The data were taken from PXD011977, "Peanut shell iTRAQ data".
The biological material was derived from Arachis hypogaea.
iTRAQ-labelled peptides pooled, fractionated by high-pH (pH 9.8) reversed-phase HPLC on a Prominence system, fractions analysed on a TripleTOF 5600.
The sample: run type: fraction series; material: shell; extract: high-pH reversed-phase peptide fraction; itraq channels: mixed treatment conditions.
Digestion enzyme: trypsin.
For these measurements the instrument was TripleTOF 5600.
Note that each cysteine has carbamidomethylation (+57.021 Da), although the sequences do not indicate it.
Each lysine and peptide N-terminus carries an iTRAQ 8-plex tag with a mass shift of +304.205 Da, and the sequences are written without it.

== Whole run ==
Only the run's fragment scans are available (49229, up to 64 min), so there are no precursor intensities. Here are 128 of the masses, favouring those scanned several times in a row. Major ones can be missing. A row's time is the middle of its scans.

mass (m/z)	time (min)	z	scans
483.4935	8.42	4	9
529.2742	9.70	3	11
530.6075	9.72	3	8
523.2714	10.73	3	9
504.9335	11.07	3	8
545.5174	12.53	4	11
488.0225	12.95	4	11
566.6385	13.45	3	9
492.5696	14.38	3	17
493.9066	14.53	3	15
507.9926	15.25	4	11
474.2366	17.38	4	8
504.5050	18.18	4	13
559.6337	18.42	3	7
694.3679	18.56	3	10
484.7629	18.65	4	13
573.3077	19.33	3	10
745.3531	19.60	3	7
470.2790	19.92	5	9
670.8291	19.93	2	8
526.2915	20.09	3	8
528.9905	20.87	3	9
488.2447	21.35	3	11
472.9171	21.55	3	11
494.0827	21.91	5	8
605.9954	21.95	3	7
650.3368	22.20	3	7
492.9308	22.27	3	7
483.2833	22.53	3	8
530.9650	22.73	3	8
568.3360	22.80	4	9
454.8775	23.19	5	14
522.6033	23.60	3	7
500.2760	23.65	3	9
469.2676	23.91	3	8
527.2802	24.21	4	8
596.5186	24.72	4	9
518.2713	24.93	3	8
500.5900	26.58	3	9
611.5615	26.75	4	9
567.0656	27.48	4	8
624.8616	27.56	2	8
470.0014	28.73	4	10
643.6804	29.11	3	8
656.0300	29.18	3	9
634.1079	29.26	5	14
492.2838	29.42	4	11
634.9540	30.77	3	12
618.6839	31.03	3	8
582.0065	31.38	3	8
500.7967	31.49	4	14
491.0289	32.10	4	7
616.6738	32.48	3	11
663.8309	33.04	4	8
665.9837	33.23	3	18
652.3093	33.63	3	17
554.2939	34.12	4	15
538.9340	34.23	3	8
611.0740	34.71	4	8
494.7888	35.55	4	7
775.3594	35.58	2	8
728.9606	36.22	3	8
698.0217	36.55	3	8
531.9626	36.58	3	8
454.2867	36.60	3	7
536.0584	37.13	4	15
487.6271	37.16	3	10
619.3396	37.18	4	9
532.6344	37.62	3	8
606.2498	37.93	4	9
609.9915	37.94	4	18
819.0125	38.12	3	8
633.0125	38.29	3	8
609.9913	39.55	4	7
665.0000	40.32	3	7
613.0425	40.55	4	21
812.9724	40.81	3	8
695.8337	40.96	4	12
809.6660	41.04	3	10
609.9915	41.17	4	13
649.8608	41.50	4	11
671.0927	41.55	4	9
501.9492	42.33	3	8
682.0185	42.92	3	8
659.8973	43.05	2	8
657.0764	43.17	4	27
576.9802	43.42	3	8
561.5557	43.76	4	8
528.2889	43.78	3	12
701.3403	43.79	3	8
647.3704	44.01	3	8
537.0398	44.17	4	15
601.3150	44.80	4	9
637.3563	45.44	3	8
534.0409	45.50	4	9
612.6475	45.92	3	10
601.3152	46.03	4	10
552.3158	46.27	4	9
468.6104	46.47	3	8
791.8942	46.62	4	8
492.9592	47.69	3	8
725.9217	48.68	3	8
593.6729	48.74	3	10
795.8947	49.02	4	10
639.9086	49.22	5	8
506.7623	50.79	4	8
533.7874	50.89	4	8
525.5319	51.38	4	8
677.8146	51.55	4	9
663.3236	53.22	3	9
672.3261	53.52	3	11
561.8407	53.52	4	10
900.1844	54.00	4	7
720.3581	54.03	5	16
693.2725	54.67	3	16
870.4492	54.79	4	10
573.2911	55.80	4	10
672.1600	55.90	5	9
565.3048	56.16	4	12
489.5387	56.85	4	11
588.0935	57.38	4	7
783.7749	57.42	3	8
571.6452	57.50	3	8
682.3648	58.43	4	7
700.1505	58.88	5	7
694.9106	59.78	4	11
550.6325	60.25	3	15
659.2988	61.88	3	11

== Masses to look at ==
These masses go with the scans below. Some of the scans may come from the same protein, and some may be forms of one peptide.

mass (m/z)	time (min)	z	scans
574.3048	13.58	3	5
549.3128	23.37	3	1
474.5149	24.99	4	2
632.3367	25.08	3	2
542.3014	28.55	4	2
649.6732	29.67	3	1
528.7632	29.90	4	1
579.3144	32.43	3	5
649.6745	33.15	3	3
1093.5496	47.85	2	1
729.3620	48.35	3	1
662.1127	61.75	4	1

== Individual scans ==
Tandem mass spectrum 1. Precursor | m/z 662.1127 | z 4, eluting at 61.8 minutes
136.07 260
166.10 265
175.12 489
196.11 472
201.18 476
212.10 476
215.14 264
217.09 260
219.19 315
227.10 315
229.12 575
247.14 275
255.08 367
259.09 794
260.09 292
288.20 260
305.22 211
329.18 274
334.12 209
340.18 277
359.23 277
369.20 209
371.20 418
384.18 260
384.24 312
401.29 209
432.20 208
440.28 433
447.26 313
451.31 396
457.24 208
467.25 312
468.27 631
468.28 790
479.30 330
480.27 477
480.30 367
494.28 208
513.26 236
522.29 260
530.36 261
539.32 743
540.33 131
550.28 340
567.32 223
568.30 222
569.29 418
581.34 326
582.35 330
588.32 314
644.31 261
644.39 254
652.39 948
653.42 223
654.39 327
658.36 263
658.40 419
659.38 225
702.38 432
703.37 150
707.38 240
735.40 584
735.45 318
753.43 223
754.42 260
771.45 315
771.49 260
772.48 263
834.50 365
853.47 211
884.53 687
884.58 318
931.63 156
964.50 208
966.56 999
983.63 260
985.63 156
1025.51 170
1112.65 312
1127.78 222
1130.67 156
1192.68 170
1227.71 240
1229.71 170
Best candidate: YLATVNPELIDEVLIEQLIR (confident)
From: RNA helicase (Ahy_B07g088513, A0A444YEN2)
Matched peaks: 136.07: imm(Y), 175.12: y1+, 288.20: y2+, 305.22: tag ion, 371.20: internal IEQ, 401.29: y3+, 440.28: a1+, 457.24: internal IDEV, 468.28: b1+, 568.30: internal PELID, 581.34: b2+, 652.39: b3+, 658.40: y5+, 735.45: b4-H2O+, 753.43: b4+, 754.42: y6-NH3+, 771.49: y6+, 834.50: b5-H2O+, 884.58: y7+, 966.56: b6+, 983.63: y8+, 1112.65: y9+, 1192.68: b8+, 1227.71: y10+

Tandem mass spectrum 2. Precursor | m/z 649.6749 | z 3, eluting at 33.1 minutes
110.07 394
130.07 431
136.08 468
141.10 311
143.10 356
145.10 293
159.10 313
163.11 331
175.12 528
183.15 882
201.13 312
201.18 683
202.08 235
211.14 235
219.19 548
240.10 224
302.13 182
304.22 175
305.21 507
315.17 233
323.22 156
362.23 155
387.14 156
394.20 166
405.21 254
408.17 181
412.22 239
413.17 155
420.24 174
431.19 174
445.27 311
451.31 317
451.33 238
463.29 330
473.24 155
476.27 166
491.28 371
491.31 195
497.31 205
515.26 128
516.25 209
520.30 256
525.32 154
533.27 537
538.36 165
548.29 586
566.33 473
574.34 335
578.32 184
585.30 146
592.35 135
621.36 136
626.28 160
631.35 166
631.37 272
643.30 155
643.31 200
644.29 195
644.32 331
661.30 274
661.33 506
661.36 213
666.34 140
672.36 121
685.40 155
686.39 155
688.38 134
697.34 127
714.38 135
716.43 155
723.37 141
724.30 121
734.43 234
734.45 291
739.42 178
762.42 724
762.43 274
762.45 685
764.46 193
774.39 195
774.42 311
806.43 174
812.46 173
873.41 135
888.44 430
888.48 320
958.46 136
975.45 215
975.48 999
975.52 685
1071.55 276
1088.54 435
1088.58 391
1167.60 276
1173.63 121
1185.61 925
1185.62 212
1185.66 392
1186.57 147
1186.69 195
Best candidate: WTGIPLSNLQQTER (confident)
From: a variant or close relative of Clp R domain-containing protein (Ahy_B04g073190, A0A444ZPW4)
Matched peaks: 175.12: y1+, 305.21: tag ion, 315.17: internal LSN, 405.21: y3+, 412.22: internal PLSN, 463.29: a1+, 491.31: b1+, 515.26: y4-H2O+, 516.25: y4-NH3+, 533.27: y4+, 574.34: b2-H2O+, 592.35: b2+, 621.36: a3+, 631.35: b3-H2O+, 643.31: y5-H2O+, 644.29: y5-NH3+, 661.33: y5+, 734.45: a4+, 762.45: b4+, 774.42: y6+, 888.44: y7+, 958.46: y8-NH3+, 975.48: y8+, 1071.55: y9-NH3+, 1088.58: y9+, 1167.60: y10-H2O+, 1173.63: b8+, 1185.62: y10+

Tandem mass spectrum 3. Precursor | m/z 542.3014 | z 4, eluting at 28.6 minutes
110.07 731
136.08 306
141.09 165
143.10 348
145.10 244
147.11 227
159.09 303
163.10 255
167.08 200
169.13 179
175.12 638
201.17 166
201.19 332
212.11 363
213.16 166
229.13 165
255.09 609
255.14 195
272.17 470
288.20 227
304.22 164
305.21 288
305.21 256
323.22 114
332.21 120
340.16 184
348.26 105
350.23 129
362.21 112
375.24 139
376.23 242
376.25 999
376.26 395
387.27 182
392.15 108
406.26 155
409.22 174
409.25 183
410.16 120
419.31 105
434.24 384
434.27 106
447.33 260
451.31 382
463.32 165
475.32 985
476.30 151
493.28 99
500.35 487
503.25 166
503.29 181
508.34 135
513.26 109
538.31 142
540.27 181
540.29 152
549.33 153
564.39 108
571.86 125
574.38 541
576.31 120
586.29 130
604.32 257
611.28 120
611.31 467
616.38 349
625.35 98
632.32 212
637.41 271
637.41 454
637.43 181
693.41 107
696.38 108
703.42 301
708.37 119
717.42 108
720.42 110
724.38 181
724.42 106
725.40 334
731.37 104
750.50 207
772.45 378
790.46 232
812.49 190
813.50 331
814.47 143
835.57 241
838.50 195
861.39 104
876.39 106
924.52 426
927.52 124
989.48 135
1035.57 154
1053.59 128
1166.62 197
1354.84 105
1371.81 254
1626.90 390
Best candidate: AVVESLPNQSLLAMHPR (confident)
From: NADP-dependent oxidoreductase domain-containing protein (Ahy_B09g100165, A0A444XW20)
Matched peaks: 110.07: imm(H), 175.12: y1+, 255.14: y2-NH3+, 272.17: y2+, 305.21: tag ion, 340.16: internal PNQ, 348.26: a1+, 376.25: b1+, 409.22: y3+, 447.33: a2+, 475.32: b2+, 540.27: y4+, 574.38: b3+, 611.31: y5+, 632.32: y11++, 703.42: b4+, 724.38: y6+, 772.45: b5-H2O+, 790.46: b5+, 924.52: y8+, 1035.57: y9-NH3+, 1166.62: y10+, 1626.90: b13+

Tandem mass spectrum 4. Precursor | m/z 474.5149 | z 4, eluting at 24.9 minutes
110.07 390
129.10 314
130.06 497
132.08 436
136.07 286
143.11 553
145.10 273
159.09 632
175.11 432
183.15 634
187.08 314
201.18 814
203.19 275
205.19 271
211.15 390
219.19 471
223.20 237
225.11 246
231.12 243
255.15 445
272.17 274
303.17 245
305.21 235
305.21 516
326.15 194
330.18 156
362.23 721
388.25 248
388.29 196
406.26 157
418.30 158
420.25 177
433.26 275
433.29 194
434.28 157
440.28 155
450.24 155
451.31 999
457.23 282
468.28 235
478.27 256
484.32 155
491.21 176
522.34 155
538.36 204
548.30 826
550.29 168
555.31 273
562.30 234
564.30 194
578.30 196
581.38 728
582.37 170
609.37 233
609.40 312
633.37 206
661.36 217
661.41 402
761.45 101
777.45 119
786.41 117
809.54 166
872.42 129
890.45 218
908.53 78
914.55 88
Best candidate: GADLNDPLWSAK (confident)
From: Hcy-binding domain-containing protein (Ahy_A09g042377, A0A445BFN9)
Matched peaks: 159.09: imm(W), 305.21: y3++, 362.23: b1+, 433.26: b2+, 434.28: y1-NH3+, 451.31: y1+, 522.34: y2+, 548.30: b3+, 609.40: y3+, 633.37: a4+, 661.36: b4+, 777.45: y4-H2O+, 872.42: b6-H2O+, 890.45: b6+, 908.53: y5+

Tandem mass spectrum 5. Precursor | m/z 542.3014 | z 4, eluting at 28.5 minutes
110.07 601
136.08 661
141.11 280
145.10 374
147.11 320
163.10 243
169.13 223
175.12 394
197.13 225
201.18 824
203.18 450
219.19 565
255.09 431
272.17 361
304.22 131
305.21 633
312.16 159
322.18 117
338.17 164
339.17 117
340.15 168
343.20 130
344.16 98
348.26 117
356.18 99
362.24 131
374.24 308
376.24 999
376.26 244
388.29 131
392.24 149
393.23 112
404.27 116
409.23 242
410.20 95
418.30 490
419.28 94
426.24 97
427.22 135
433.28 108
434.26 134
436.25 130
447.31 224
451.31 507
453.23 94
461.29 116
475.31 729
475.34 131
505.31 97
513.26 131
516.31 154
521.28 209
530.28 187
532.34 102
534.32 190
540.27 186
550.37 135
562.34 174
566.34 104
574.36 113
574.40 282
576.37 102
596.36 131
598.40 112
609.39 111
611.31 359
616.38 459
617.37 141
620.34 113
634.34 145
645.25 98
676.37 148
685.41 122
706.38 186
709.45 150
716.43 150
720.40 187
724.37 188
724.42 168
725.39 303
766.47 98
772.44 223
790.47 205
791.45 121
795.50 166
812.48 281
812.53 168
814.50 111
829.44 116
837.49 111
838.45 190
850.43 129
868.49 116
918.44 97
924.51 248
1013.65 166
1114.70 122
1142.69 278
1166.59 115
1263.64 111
Same precursor as scan 3 and at about the same time. The peaks in common include scan 3's b5+, y1+, y2+, y3+, y4+, y5+, y6+ and y8+.
Best candidate: AVVESLPNQSLLAMHPR (confident)
From: NADP-dependent oxidoreductase domain-containing protein (Ahy_B09g100165, A0A444XW20)
Matched peaks: 110.07: imm(H), 175.12: y1+, 272.17: y2+, 305.21: tag ion, 348.26: a1+, 376.24: b1+, 409.23: y3+, 427.22: internal ESLP, 447.31: a2+, 453.23: internal LAMH, 475.31: b2+, 540.27: y4+, 574.40: b3+, 611.31: y5+, 685.41: b4-H2O+, 724.37: y6+, 772.44: b5-H2O+, 790.47: b5+, 837.49: y7+, 924.51: y8+, 1166.59: y10+, 1263.64: y11+

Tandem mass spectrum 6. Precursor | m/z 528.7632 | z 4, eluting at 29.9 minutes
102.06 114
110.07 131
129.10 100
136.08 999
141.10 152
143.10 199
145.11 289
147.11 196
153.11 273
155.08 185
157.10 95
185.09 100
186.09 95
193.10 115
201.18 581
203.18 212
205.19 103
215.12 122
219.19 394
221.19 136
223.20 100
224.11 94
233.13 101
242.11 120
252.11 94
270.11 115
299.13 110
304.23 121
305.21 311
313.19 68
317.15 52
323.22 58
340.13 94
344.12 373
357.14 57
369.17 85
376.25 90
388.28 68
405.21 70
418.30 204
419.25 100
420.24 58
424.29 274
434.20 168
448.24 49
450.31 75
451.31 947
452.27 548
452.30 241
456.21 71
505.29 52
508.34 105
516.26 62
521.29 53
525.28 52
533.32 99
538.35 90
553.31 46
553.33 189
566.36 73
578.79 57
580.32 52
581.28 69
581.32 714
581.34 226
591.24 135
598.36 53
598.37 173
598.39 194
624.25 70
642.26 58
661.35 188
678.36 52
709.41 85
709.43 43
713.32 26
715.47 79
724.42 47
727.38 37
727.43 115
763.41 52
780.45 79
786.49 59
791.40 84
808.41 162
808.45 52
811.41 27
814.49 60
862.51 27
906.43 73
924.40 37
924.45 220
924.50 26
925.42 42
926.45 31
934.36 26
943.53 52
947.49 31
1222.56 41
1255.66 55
Best candidate: FEPMDPGSGYEFK (confident)
From: Elongation factor G, chloroplastic (Ahy_B01g053859, A0A445ASQ8)
Matched peaks: 102.06: imm(E), 136.08: imm(Y), 242.11: internal PGS, 270.11: internal DPG, 299.13: internal PGSG, 305.21: tag ion, 344.12: internal PMD, 357.14: internal DPGS, 424.29: a1+, 451.31: y1+, 452.27: b1+, 553.33: a2+, 581.32: b2+, 581.34: y2-NH3+, 591.24: internal PGSGYE, 598.39: y2+, 678.36: b3+, 709.41: y3-H2O+, 727.43: y3+, 791.40: b4-H2O+, 906.43: b5-H2O+, 924.45: b5+, 947.49: y5+, 1222.56: b9+

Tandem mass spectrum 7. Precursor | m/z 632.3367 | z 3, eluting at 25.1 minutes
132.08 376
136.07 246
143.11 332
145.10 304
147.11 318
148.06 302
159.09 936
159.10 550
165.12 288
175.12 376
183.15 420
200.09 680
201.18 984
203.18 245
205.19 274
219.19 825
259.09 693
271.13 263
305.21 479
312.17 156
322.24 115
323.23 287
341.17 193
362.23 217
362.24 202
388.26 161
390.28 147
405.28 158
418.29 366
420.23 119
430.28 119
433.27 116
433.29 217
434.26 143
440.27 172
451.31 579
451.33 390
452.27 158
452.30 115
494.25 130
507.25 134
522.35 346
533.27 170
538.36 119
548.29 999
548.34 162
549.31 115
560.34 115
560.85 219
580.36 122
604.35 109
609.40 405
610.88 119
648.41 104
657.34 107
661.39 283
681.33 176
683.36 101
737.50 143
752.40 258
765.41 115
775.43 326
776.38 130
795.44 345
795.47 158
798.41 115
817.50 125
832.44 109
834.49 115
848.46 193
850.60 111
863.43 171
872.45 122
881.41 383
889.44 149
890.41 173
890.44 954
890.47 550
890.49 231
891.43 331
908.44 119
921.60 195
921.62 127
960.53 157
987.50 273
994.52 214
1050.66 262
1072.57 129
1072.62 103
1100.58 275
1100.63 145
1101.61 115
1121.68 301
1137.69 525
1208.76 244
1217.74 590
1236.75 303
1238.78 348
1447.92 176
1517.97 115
The same neutral mass as scan 4, at another charge and at about the same time. Recurring here: scan 4's b1+, b2+, b3+, b6+, y1+, y2+ and y3+.
Best candidate: GADLNDPLWSAK (confident)
From: Hcy-binding domain-containing protein (Ahy_A09g042377, A0A445BFN9)
Matched peaks: 159.09: imm(W), 305.21: tag ion, 362.24: b1+, 405.28: a2+, 433.27: b2+, 451.31: y1+, 522.35: y2+, 548.29: b3+, 609.40: y3+, 661.39: b4+, 775.43: b5+, 795.47: y4+, 872.45: b6-H2O+, 890.44: b6+, 987.50: b7+, 1100.58: b8+
Another precursor seems to contribute: KLAESVPLAVEE/3 at m/z 631.69, with 148.06: y1+, 657.34: y6+, 850.60: b2+, 921.62: b3+, 1050.66: b4+, 1137.69: b5+

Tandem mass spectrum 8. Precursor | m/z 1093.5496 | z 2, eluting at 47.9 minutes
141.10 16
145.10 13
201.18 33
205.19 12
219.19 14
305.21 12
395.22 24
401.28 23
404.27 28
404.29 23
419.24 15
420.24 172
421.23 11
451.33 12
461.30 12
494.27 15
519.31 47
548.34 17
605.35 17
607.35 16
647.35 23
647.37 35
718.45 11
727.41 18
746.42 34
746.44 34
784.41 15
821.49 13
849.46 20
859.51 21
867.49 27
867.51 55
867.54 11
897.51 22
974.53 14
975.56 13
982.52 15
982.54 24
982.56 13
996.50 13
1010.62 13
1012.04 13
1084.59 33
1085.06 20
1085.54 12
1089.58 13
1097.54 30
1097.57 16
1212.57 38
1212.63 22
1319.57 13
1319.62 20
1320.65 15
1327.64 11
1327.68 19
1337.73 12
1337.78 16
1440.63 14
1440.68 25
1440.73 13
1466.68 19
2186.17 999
Best candidate: DVQVLDDDDFILVGRY (confident)
From: 4-hydroxy-tetrahydrodipicolinate synthase (Ahy_B08g089121, A0A444XWV8)
Matched peaks: 305.21: tag ion, 395.22: y3+, 420.24: b1+, 494.27: y4+, 519.31: b2+, 607.35: y5+, 647.37: b3+, 718.45: a4+, 746.44: b4+, 859.51: b5+, 867.51: y7+, 974.53: b6+, 982.54: y8+, 1084.59: p-H2O++, 1085.06: p-NH3++, 1089.58: b7+, 1097.57: y9+, 1212.57: y10+, 1319.62: b9+, 1327.64: y11+, 1440.68: y12+, 1466.68: b10+

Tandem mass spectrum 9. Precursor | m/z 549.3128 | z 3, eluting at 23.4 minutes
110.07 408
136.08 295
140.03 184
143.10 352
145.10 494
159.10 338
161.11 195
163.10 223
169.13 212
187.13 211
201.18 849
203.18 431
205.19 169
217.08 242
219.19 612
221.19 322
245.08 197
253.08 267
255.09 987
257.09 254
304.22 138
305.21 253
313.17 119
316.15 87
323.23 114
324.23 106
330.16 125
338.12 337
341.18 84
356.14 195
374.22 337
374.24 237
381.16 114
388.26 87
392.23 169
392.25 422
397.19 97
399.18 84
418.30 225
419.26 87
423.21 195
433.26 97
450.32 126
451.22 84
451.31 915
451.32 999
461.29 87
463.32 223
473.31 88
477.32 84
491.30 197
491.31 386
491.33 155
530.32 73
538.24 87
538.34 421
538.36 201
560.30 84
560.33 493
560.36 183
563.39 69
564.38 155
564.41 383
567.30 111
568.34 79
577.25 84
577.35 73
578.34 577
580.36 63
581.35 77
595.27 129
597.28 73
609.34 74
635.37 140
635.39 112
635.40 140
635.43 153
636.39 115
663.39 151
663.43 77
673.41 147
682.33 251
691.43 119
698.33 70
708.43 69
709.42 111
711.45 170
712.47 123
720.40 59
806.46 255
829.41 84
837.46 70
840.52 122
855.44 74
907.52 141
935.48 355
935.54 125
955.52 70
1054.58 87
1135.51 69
Best candidate: ATTIDEFLK (confident)
From: Uncharacterized protein (Ahy_B06g082787, A0A444YNX1)
Matched peaks: 305.21: tag ion, 451.32: y1+, 477.32: b2+, 560.33: b3-H2O+, 564.41: y2+, 578.34: b3+, 663.43: a4+, 673.41: b4-H2O+, 691.43: b4+, 711.45: y3+, 806.46: b5+, 840.52: y4+, 907.52: a6+, 935.48: b6+, 955.52: y5+

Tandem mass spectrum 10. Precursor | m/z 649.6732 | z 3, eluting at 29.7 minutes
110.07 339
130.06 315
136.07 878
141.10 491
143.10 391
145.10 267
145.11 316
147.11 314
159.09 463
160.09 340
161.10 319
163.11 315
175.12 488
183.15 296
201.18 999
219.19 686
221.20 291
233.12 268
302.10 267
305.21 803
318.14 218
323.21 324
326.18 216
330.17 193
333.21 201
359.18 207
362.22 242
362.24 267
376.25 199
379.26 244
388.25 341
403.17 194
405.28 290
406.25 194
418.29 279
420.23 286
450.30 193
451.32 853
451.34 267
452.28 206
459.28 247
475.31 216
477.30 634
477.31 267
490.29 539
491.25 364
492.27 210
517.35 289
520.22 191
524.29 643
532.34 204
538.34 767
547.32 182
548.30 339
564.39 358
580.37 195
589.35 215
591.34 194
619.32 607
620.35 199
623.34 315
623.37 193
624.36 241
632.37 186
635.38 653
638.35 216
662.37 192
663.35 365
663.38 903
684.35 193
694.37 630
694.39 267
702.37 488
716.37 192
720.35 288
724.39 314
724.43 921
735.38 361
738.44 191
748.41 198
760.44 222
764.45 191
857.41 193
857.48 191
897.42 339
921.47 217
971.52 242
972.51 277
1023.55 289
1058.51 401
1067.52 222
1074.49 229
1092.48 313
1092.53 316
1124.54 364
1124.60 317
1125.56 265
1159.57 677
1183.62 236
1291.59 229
Best candidate: TAWPYGSGVWSK (confident)
From: threonine synthase (Ahy_Scaffold9g108573, A0A444WMV1)
Matched peaks: 136.07: imm(Y), 159.09: imm(W), 305.21: tag ion, 318.14: internal PYG, 406.25: b1+, 451.32: y1+, 459.28: b2-H2O+, 477.30: b2+, 538.34: y2+, 635.38: a3+, 663.38: b3+, 724.43: y3+, 760.44: b4+, 1067.52: b7+, 1124.54: b8+, 1125.56: b8+ isotope

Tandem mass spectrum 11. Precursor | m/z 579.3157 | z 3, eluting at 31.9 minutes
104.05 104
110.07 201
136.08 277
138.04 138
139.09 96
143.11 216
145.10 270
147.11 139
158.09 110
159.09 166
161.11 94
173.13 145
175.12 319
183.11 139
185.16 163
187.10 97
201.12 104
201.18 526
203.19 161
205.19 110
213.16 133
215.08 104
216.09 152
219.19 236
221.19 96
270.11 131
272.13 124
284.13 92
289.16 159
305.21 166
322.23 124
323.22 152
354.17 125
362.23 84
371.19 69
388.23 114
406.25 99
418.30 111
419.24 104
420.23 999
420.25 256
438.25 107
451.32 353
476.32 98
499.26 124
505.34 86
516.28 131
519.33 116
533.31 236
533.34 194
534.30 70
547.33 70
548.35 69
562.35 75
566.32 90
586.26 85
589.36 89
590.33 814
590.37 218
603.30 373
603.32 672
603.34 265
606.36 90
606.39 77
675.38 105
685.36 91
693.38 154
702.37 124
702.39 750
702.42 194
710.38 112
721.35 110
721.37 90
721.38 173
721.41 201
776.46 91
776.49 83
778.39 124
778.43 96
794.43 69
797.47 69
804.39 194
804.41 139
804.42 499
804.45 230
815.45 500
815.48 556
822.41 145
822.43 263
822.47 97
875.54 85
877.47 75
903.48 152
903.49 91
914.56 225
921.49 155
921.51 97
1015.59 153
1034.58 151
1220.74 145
Best candidate: DLGMTVLVSQVNR (confident)
From: threonine synthase (Ahy_Scaffold9g108573, A0A444WMV1)
Matched peaks: 104.05: imm(M), 158.09: y1-NH3+, 175.12: y1+, 272.13: y2-NH3+, 289.16: y2+, 305.21: tag ion, 388.23: y3+, 420.23: b1+, 499.26: y4-NH3+, 505.34: a2+, 516.28: y4+, 533.31: b2+, 562.35: a3+, 590.33: b3+, 603.32: y5+, 685.36: y6-NH3+, 693.38: a4+, 702.39: y6+, 721.38: b4+, 794.43: a5+, 797.47: y7-H2O+, 804.42: b5-H2O+, 815.48: y7+, 822.43: b5+, 903.49: b6-H2O+, 914.56: y8+, 921.49: b6+, 1015.59: y9+, 1034.58: b7+

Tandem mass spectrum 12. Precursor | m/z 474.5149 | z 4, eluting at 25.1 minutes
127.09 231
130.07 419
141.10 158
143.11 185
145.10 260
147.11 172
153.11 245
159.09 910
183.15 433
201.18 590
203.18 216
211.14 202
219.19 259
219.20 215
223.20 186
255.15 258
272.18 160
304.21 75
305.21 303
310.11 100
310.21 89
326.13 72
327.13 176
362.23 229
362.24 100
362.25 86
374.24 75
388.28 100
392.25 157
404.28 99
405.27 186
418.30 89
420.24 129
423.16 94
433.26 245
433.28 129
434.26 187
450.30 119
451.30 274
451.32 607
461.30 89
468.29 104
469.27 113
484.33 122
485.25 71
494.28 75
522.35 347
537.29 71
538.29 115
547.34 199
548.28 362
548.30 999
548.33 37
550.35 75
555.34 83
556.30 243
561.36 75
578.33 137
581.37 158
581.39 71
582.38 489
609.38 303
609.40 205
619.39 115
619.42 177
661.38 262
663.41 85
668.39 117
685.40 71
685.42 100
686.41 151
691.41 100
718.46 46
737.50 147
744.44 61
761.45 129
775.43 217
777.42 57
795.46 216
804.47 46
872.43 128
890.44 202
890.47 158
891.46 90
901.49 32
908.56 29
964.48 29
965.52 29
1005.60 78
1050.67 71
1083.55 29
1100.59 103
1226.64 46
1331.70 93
The same precursor as scan 4 and at about the same time. Recurring here: that scan's b1+, b2+, b3+, b6+, y1+ and y2+.
Best candidate: GADLNDPLWSAK (confident)
From: Hcy-binding domain-containing protein (Ahy_A09g042377, A0A445BFN9)
Matched peaks: 159.09: imm(W), 305.21: tag ion, 327.13: internal NDP, 362.24: b1+, 405.27: a2+, 433.26: b2+, 451.32: y1+, 494.28: y6-H2O++, 522.35: y2+, 548.30: b3+, 609.38: y3+, 661.38: b4+, 775.43: b5+, 795.46: y4+, 872.43: b6-H2O+, 890.44: b6+, 908.56: y5+, 1005.60: y6+, 1083.55: b8-NH3+, 1100.59: b8+

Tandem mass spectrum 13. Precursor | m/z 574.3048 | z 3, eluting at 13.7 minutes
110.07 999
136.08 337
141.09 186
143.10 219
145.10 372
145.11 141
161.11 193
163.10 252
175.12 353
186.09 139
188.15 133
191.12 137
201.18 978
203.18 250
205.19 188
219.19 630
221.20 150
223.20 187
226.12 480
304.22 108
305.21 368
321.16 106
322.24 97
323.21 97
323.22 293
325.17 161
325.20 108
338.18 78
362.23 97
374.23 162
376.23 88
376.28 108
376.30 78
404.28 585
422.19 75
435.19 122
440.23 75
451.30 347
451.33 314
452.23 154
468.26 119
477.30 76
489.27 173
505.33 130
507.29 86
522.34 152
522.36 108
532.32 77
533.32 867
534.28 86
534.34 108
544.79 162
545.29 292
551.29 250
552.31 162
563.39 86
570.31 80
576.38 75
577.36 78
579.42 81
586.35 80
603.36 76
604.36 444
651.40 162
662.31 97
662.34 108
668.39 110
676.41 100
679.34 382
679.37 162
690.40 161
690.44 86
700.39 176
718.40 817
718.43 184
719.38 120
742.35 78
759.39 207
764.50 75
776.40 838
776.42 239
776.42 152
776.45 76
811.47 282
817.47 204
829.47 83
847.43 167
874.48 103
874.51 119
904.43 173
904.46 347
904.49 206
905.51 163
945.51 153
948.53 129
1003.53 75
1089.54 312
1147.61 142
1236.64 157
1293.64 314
Best candidate: VEANVGAPQVNYR (confident)
From: Elongation factor G, chloroplastic (Ahy_B01g053859, A0A445ASQ8)
Matched peaks: 136.08: imm(Y), 175.12: y1+, 226.12: internal GAP, 305.21: tag ion, 338.18: y2+, 376.28: a1+, 404.28: b1+, 435.19: y3-NH3+, 452.23: y3+, 505.33: a2+, 533.32: b2+, 551.29: y4+, 576.38: a3+, 586.35: b3-H2O+, 604.36: b3+, 662.31: y5-NH3+, 679.34: y5+, 690.40: a4+, 700.39: b4-H2O+, 718.40: b4+, 759.39: y6-NH3+, 776.40: y6+, 817.47: b5+, 847.43: y7+, 874.48: b6+, 904.46: y8+, 945.51: b7+, 1003.53: y9+

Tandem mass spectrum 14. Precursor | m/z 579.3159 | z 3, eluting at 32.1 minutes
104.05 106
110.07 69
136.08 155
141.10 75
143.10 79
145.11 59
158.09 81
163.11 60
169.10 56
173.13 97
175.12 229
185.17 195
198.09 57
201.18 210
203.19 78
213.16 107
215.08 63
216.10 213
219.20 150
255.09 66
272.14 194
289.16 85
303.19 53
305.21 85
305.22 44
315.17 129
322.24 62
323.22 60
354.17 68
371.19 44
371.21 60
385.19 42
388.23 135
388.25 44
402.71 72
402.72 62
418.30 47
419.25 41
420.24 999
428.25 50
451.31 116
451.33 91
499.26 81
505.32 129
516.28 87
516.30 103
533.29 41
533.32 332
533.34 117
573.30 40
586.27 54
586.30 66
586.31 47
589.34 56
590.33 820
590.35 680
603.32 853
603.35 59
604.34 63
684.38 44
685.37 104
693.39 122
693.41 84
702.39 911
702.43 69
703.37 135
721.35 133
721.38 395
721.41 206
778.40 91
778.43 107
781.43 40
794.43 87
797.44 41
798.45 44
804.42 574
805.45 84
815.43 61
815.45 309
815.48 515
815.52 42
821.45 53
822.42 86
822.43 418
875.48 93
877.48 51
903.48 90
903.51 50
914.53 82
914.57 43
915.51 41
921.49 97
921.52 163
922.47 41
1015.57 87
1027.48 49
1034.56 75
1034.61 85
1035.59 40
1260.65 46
Same precursor as scan 11 and at about the same time. Shared peaks include scan 11's b7+, y1+, y2+, y3+, y5+, y6+, y7+ and y9+.
Best candidate: DLGMTVLVSQVNR (confident)
From: threonine synthase (Ahy_Scaffold9g108573, A0A444WMV1)
Matched peaks: 104.05: imm(M), 158.09: y1-NH3+, 175.12: y1+, 185.17: internal VL-CO, 198.09: internal SQ-H2O, 213.16: internal VL, 216.10: internal SQ, 272.14: y2-NH3+, 289.16: y2+, 305.21: tag ion, 315.17: internal VSQ, 371.21: y3-NH3+, 388.23: y3+, 420.24: b1+, 428.25: internal LVSQ, 499.26: y4-NH3+, 505.32: a2+, 516.30: y4+, 533.32: b2+, 573.30: p-H2O+++, 586.30: y5-NH3+, 590.35: b3+, 603.32: y5+, 684.38: y6-H2O+, 685.37: y6-NH3+, 693.39: a4+, 702.39: y6+, 703.37: b4-H2O+, 721.38: b4+, 794.43: a5+, 797.44: y7-H2O+, 798.45: y7-NH3+, 804.42: b5-H2O+, 815.48: y7+, 822.43: b5+, 903.48: b6-H2O+, 914.53: y8+, 921.49: b6+, 1015.57: y9+, 1034.56: b7+

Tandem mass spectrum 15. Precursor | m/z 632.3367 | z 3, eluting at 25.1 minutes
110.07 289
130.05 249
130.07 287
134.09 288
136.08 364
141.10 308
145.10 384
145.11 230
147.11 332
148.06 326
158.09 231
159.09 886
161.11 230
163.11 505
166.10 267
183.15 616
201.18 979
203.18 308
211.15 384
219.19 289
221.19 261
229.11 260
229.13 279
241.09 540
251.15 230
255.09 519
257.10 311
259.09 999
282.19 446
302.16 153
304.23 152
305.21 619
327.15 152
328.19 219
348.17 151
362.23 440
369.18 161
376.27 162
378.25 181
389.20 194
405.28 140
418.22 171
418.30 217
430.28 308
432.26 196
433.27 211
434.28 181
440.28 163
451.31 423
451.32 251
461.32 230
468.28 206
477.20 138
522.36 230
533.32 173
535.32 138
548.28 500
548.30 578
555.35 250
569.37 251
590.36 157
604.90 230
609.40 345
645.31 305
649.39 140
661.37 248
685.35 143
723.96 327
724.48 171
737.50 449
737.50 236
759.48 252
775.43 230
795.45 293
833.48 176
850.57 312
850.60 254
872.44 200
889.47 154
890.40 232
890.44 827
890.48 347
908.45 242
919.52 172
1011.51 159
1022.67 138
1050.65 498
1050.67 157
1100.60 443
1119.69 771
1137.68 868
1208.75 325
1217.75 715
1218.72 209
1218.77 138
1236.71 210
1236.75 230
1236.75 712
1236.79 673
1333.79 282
Same precursor as scan 7 and at about the same time. Shared peaks include that scan's b1+, b2+, b3+, b4+, b5+, b6+, b8+ and y3+.
Best candidate: GADLNDPLWSAK (confident)
From: Hcy-binding domain-containing protein (Ahy_A09g042377, A0A445BFN9)
Matched peaks: 159.09: imm(W), 305.21: tag ion, 362.23: b1+, 405.28: a2+, 433.27: b2+, 434.28: y1-NH3+, 451.32: y1+, 522.36: y2+, 548.30: b3+, 609.40: y3+, 661.37: b4+, 775.43: b5+, 795.45: y4+, 872.44: b6-H2O+, 890.44: b6+, 1100.60: b8+

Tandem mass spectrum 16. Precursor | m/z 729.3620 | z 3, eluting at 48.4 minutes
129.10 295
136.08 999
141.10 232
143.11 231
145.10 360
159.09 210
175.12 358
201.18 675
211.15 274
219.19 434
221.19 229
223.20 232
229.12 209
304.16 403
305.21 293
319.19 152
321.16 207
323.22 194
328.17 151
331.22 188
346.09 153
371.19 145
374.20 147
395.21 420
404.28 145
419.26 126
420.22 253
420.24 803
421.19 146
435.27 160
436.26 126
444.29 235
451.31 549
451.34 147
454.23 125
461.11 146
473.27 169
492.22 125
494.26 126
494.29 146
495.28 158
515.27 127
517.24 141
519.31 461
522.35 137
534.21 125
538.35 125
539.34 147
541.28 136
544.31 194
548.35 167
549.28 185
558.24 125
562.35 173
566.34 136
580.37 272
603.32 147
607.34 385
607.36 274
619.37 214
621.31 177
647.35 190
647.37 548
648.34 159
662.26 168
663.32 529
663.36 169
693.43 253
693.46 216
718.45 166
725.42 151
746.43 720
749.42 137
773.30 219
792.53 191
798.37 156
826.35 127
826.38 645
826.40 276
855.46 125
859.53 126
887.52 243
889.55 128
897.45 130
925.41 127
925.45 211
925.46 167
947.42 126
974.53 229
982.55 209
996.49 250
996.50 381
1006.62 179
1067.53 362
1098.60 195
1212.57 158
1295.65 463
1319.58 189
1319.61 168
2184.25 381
Same neutral mass as scan 8, in a different charge state. Shared peaks include that scan's b4+, b5+, b6+, b9+, y3+, y5+, y8+ and y10+.
Best candidate: DVQVLDDDDFILVGRY (confident)
From: 4-hydroxy-tetrahydrodipicolinate synthase (Ahy_B08g089121, A0A444XWV8)
Matched peaks: 136.08: imm(Y), 305.21: tag ion, 321.16: y2-NH3+, 346.09: internal DDD, 395.21: y3+, 420.24: b1+, 461.11: internal DDDD, 494.29: y4+, 519.31: b2+, 549.28: y9++, 607.36: y5+, 619.37: a3+, 647.37: b3+, 718.45: a4+, 746.43: b4+, 859.53: b5+, 974.53: b6+, 982.55: y8+, 1212.57: y10+, 1319.61: b9+

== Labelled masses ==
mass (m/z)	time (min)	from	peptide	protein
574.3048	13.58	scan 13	VEANVGAPQVNYR	Elongation factor G, chloroplastic (A0A445ASQ8)
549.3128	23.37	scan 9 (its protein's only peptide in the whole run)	ATTIDEFLK	Uncharacterized protein (A0A444YNX1) (rests on one peptide)
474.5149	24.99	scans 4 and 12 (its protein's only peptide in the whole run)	GADLNDPLWSAK	Hcy-binding domain-containing protein (A0A445BFN9) (rests on one peptide)
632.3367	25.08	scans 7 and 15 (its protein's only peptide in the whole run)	GADLNDPLWSAK	Hcy-binding domain-containing protein (A0A445BFN9) (rests on one peptide)
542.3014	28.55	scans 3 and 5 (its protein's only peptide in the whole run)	AVVESLPNQSLLAMHPR	NADP-dependent oxidoreductase domain-containing protein (A0A444XW20) (rests on one peptide)
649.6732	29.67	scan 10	TAWPYGSGVWSK	threonine synthase (A0A444WMV1)
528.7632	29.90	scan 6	FEPMDPGSGYEFK	Elongation factor G, chloroplastic (A0A445ASQ8)
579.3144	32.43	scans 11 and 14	DLGMTVLVSQVNR	threonine synthase (A0A444WMV1)
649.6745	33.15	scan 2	WTGIPLSNLQQTER	a variant or close relative of Clp R domain-containing protein (A0A444ZPW4)
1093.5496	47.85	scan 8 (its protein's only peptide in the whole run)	DVQVLDDDDFILVGRY	4-hydroxy-tetrahydrodipicolinate synthase (A0A444XWV8) (rests on one peptide)
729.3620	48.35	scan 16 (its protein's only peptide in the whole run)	DVQVLDDDDFILVGRY	4-hydroxy-tetrahydrodipicolinate synthase (A0A444XWV8) (rests on one peptide)
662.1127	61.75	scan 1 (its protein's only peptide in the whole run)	YLATVNPELIDEVLIEQLIR	RNA helicase (A0A444YEN2) (rests on one peptide)

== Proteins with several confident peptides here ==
- Scans 6 and 13: 2 peptides of Elongation factor G, chloroplastic (Ahy_B01g053859, A0A445ASQ8). These scans cover residues 556-568 and 598-610 of its 781 residues.
- Scans 10, 11 and 14: 2 peptides of threonine synthase (Ahy_Scaffold9g108573, A0A444WMV1). These scans cover residues 149-160 and 214-226 of its 538 residues.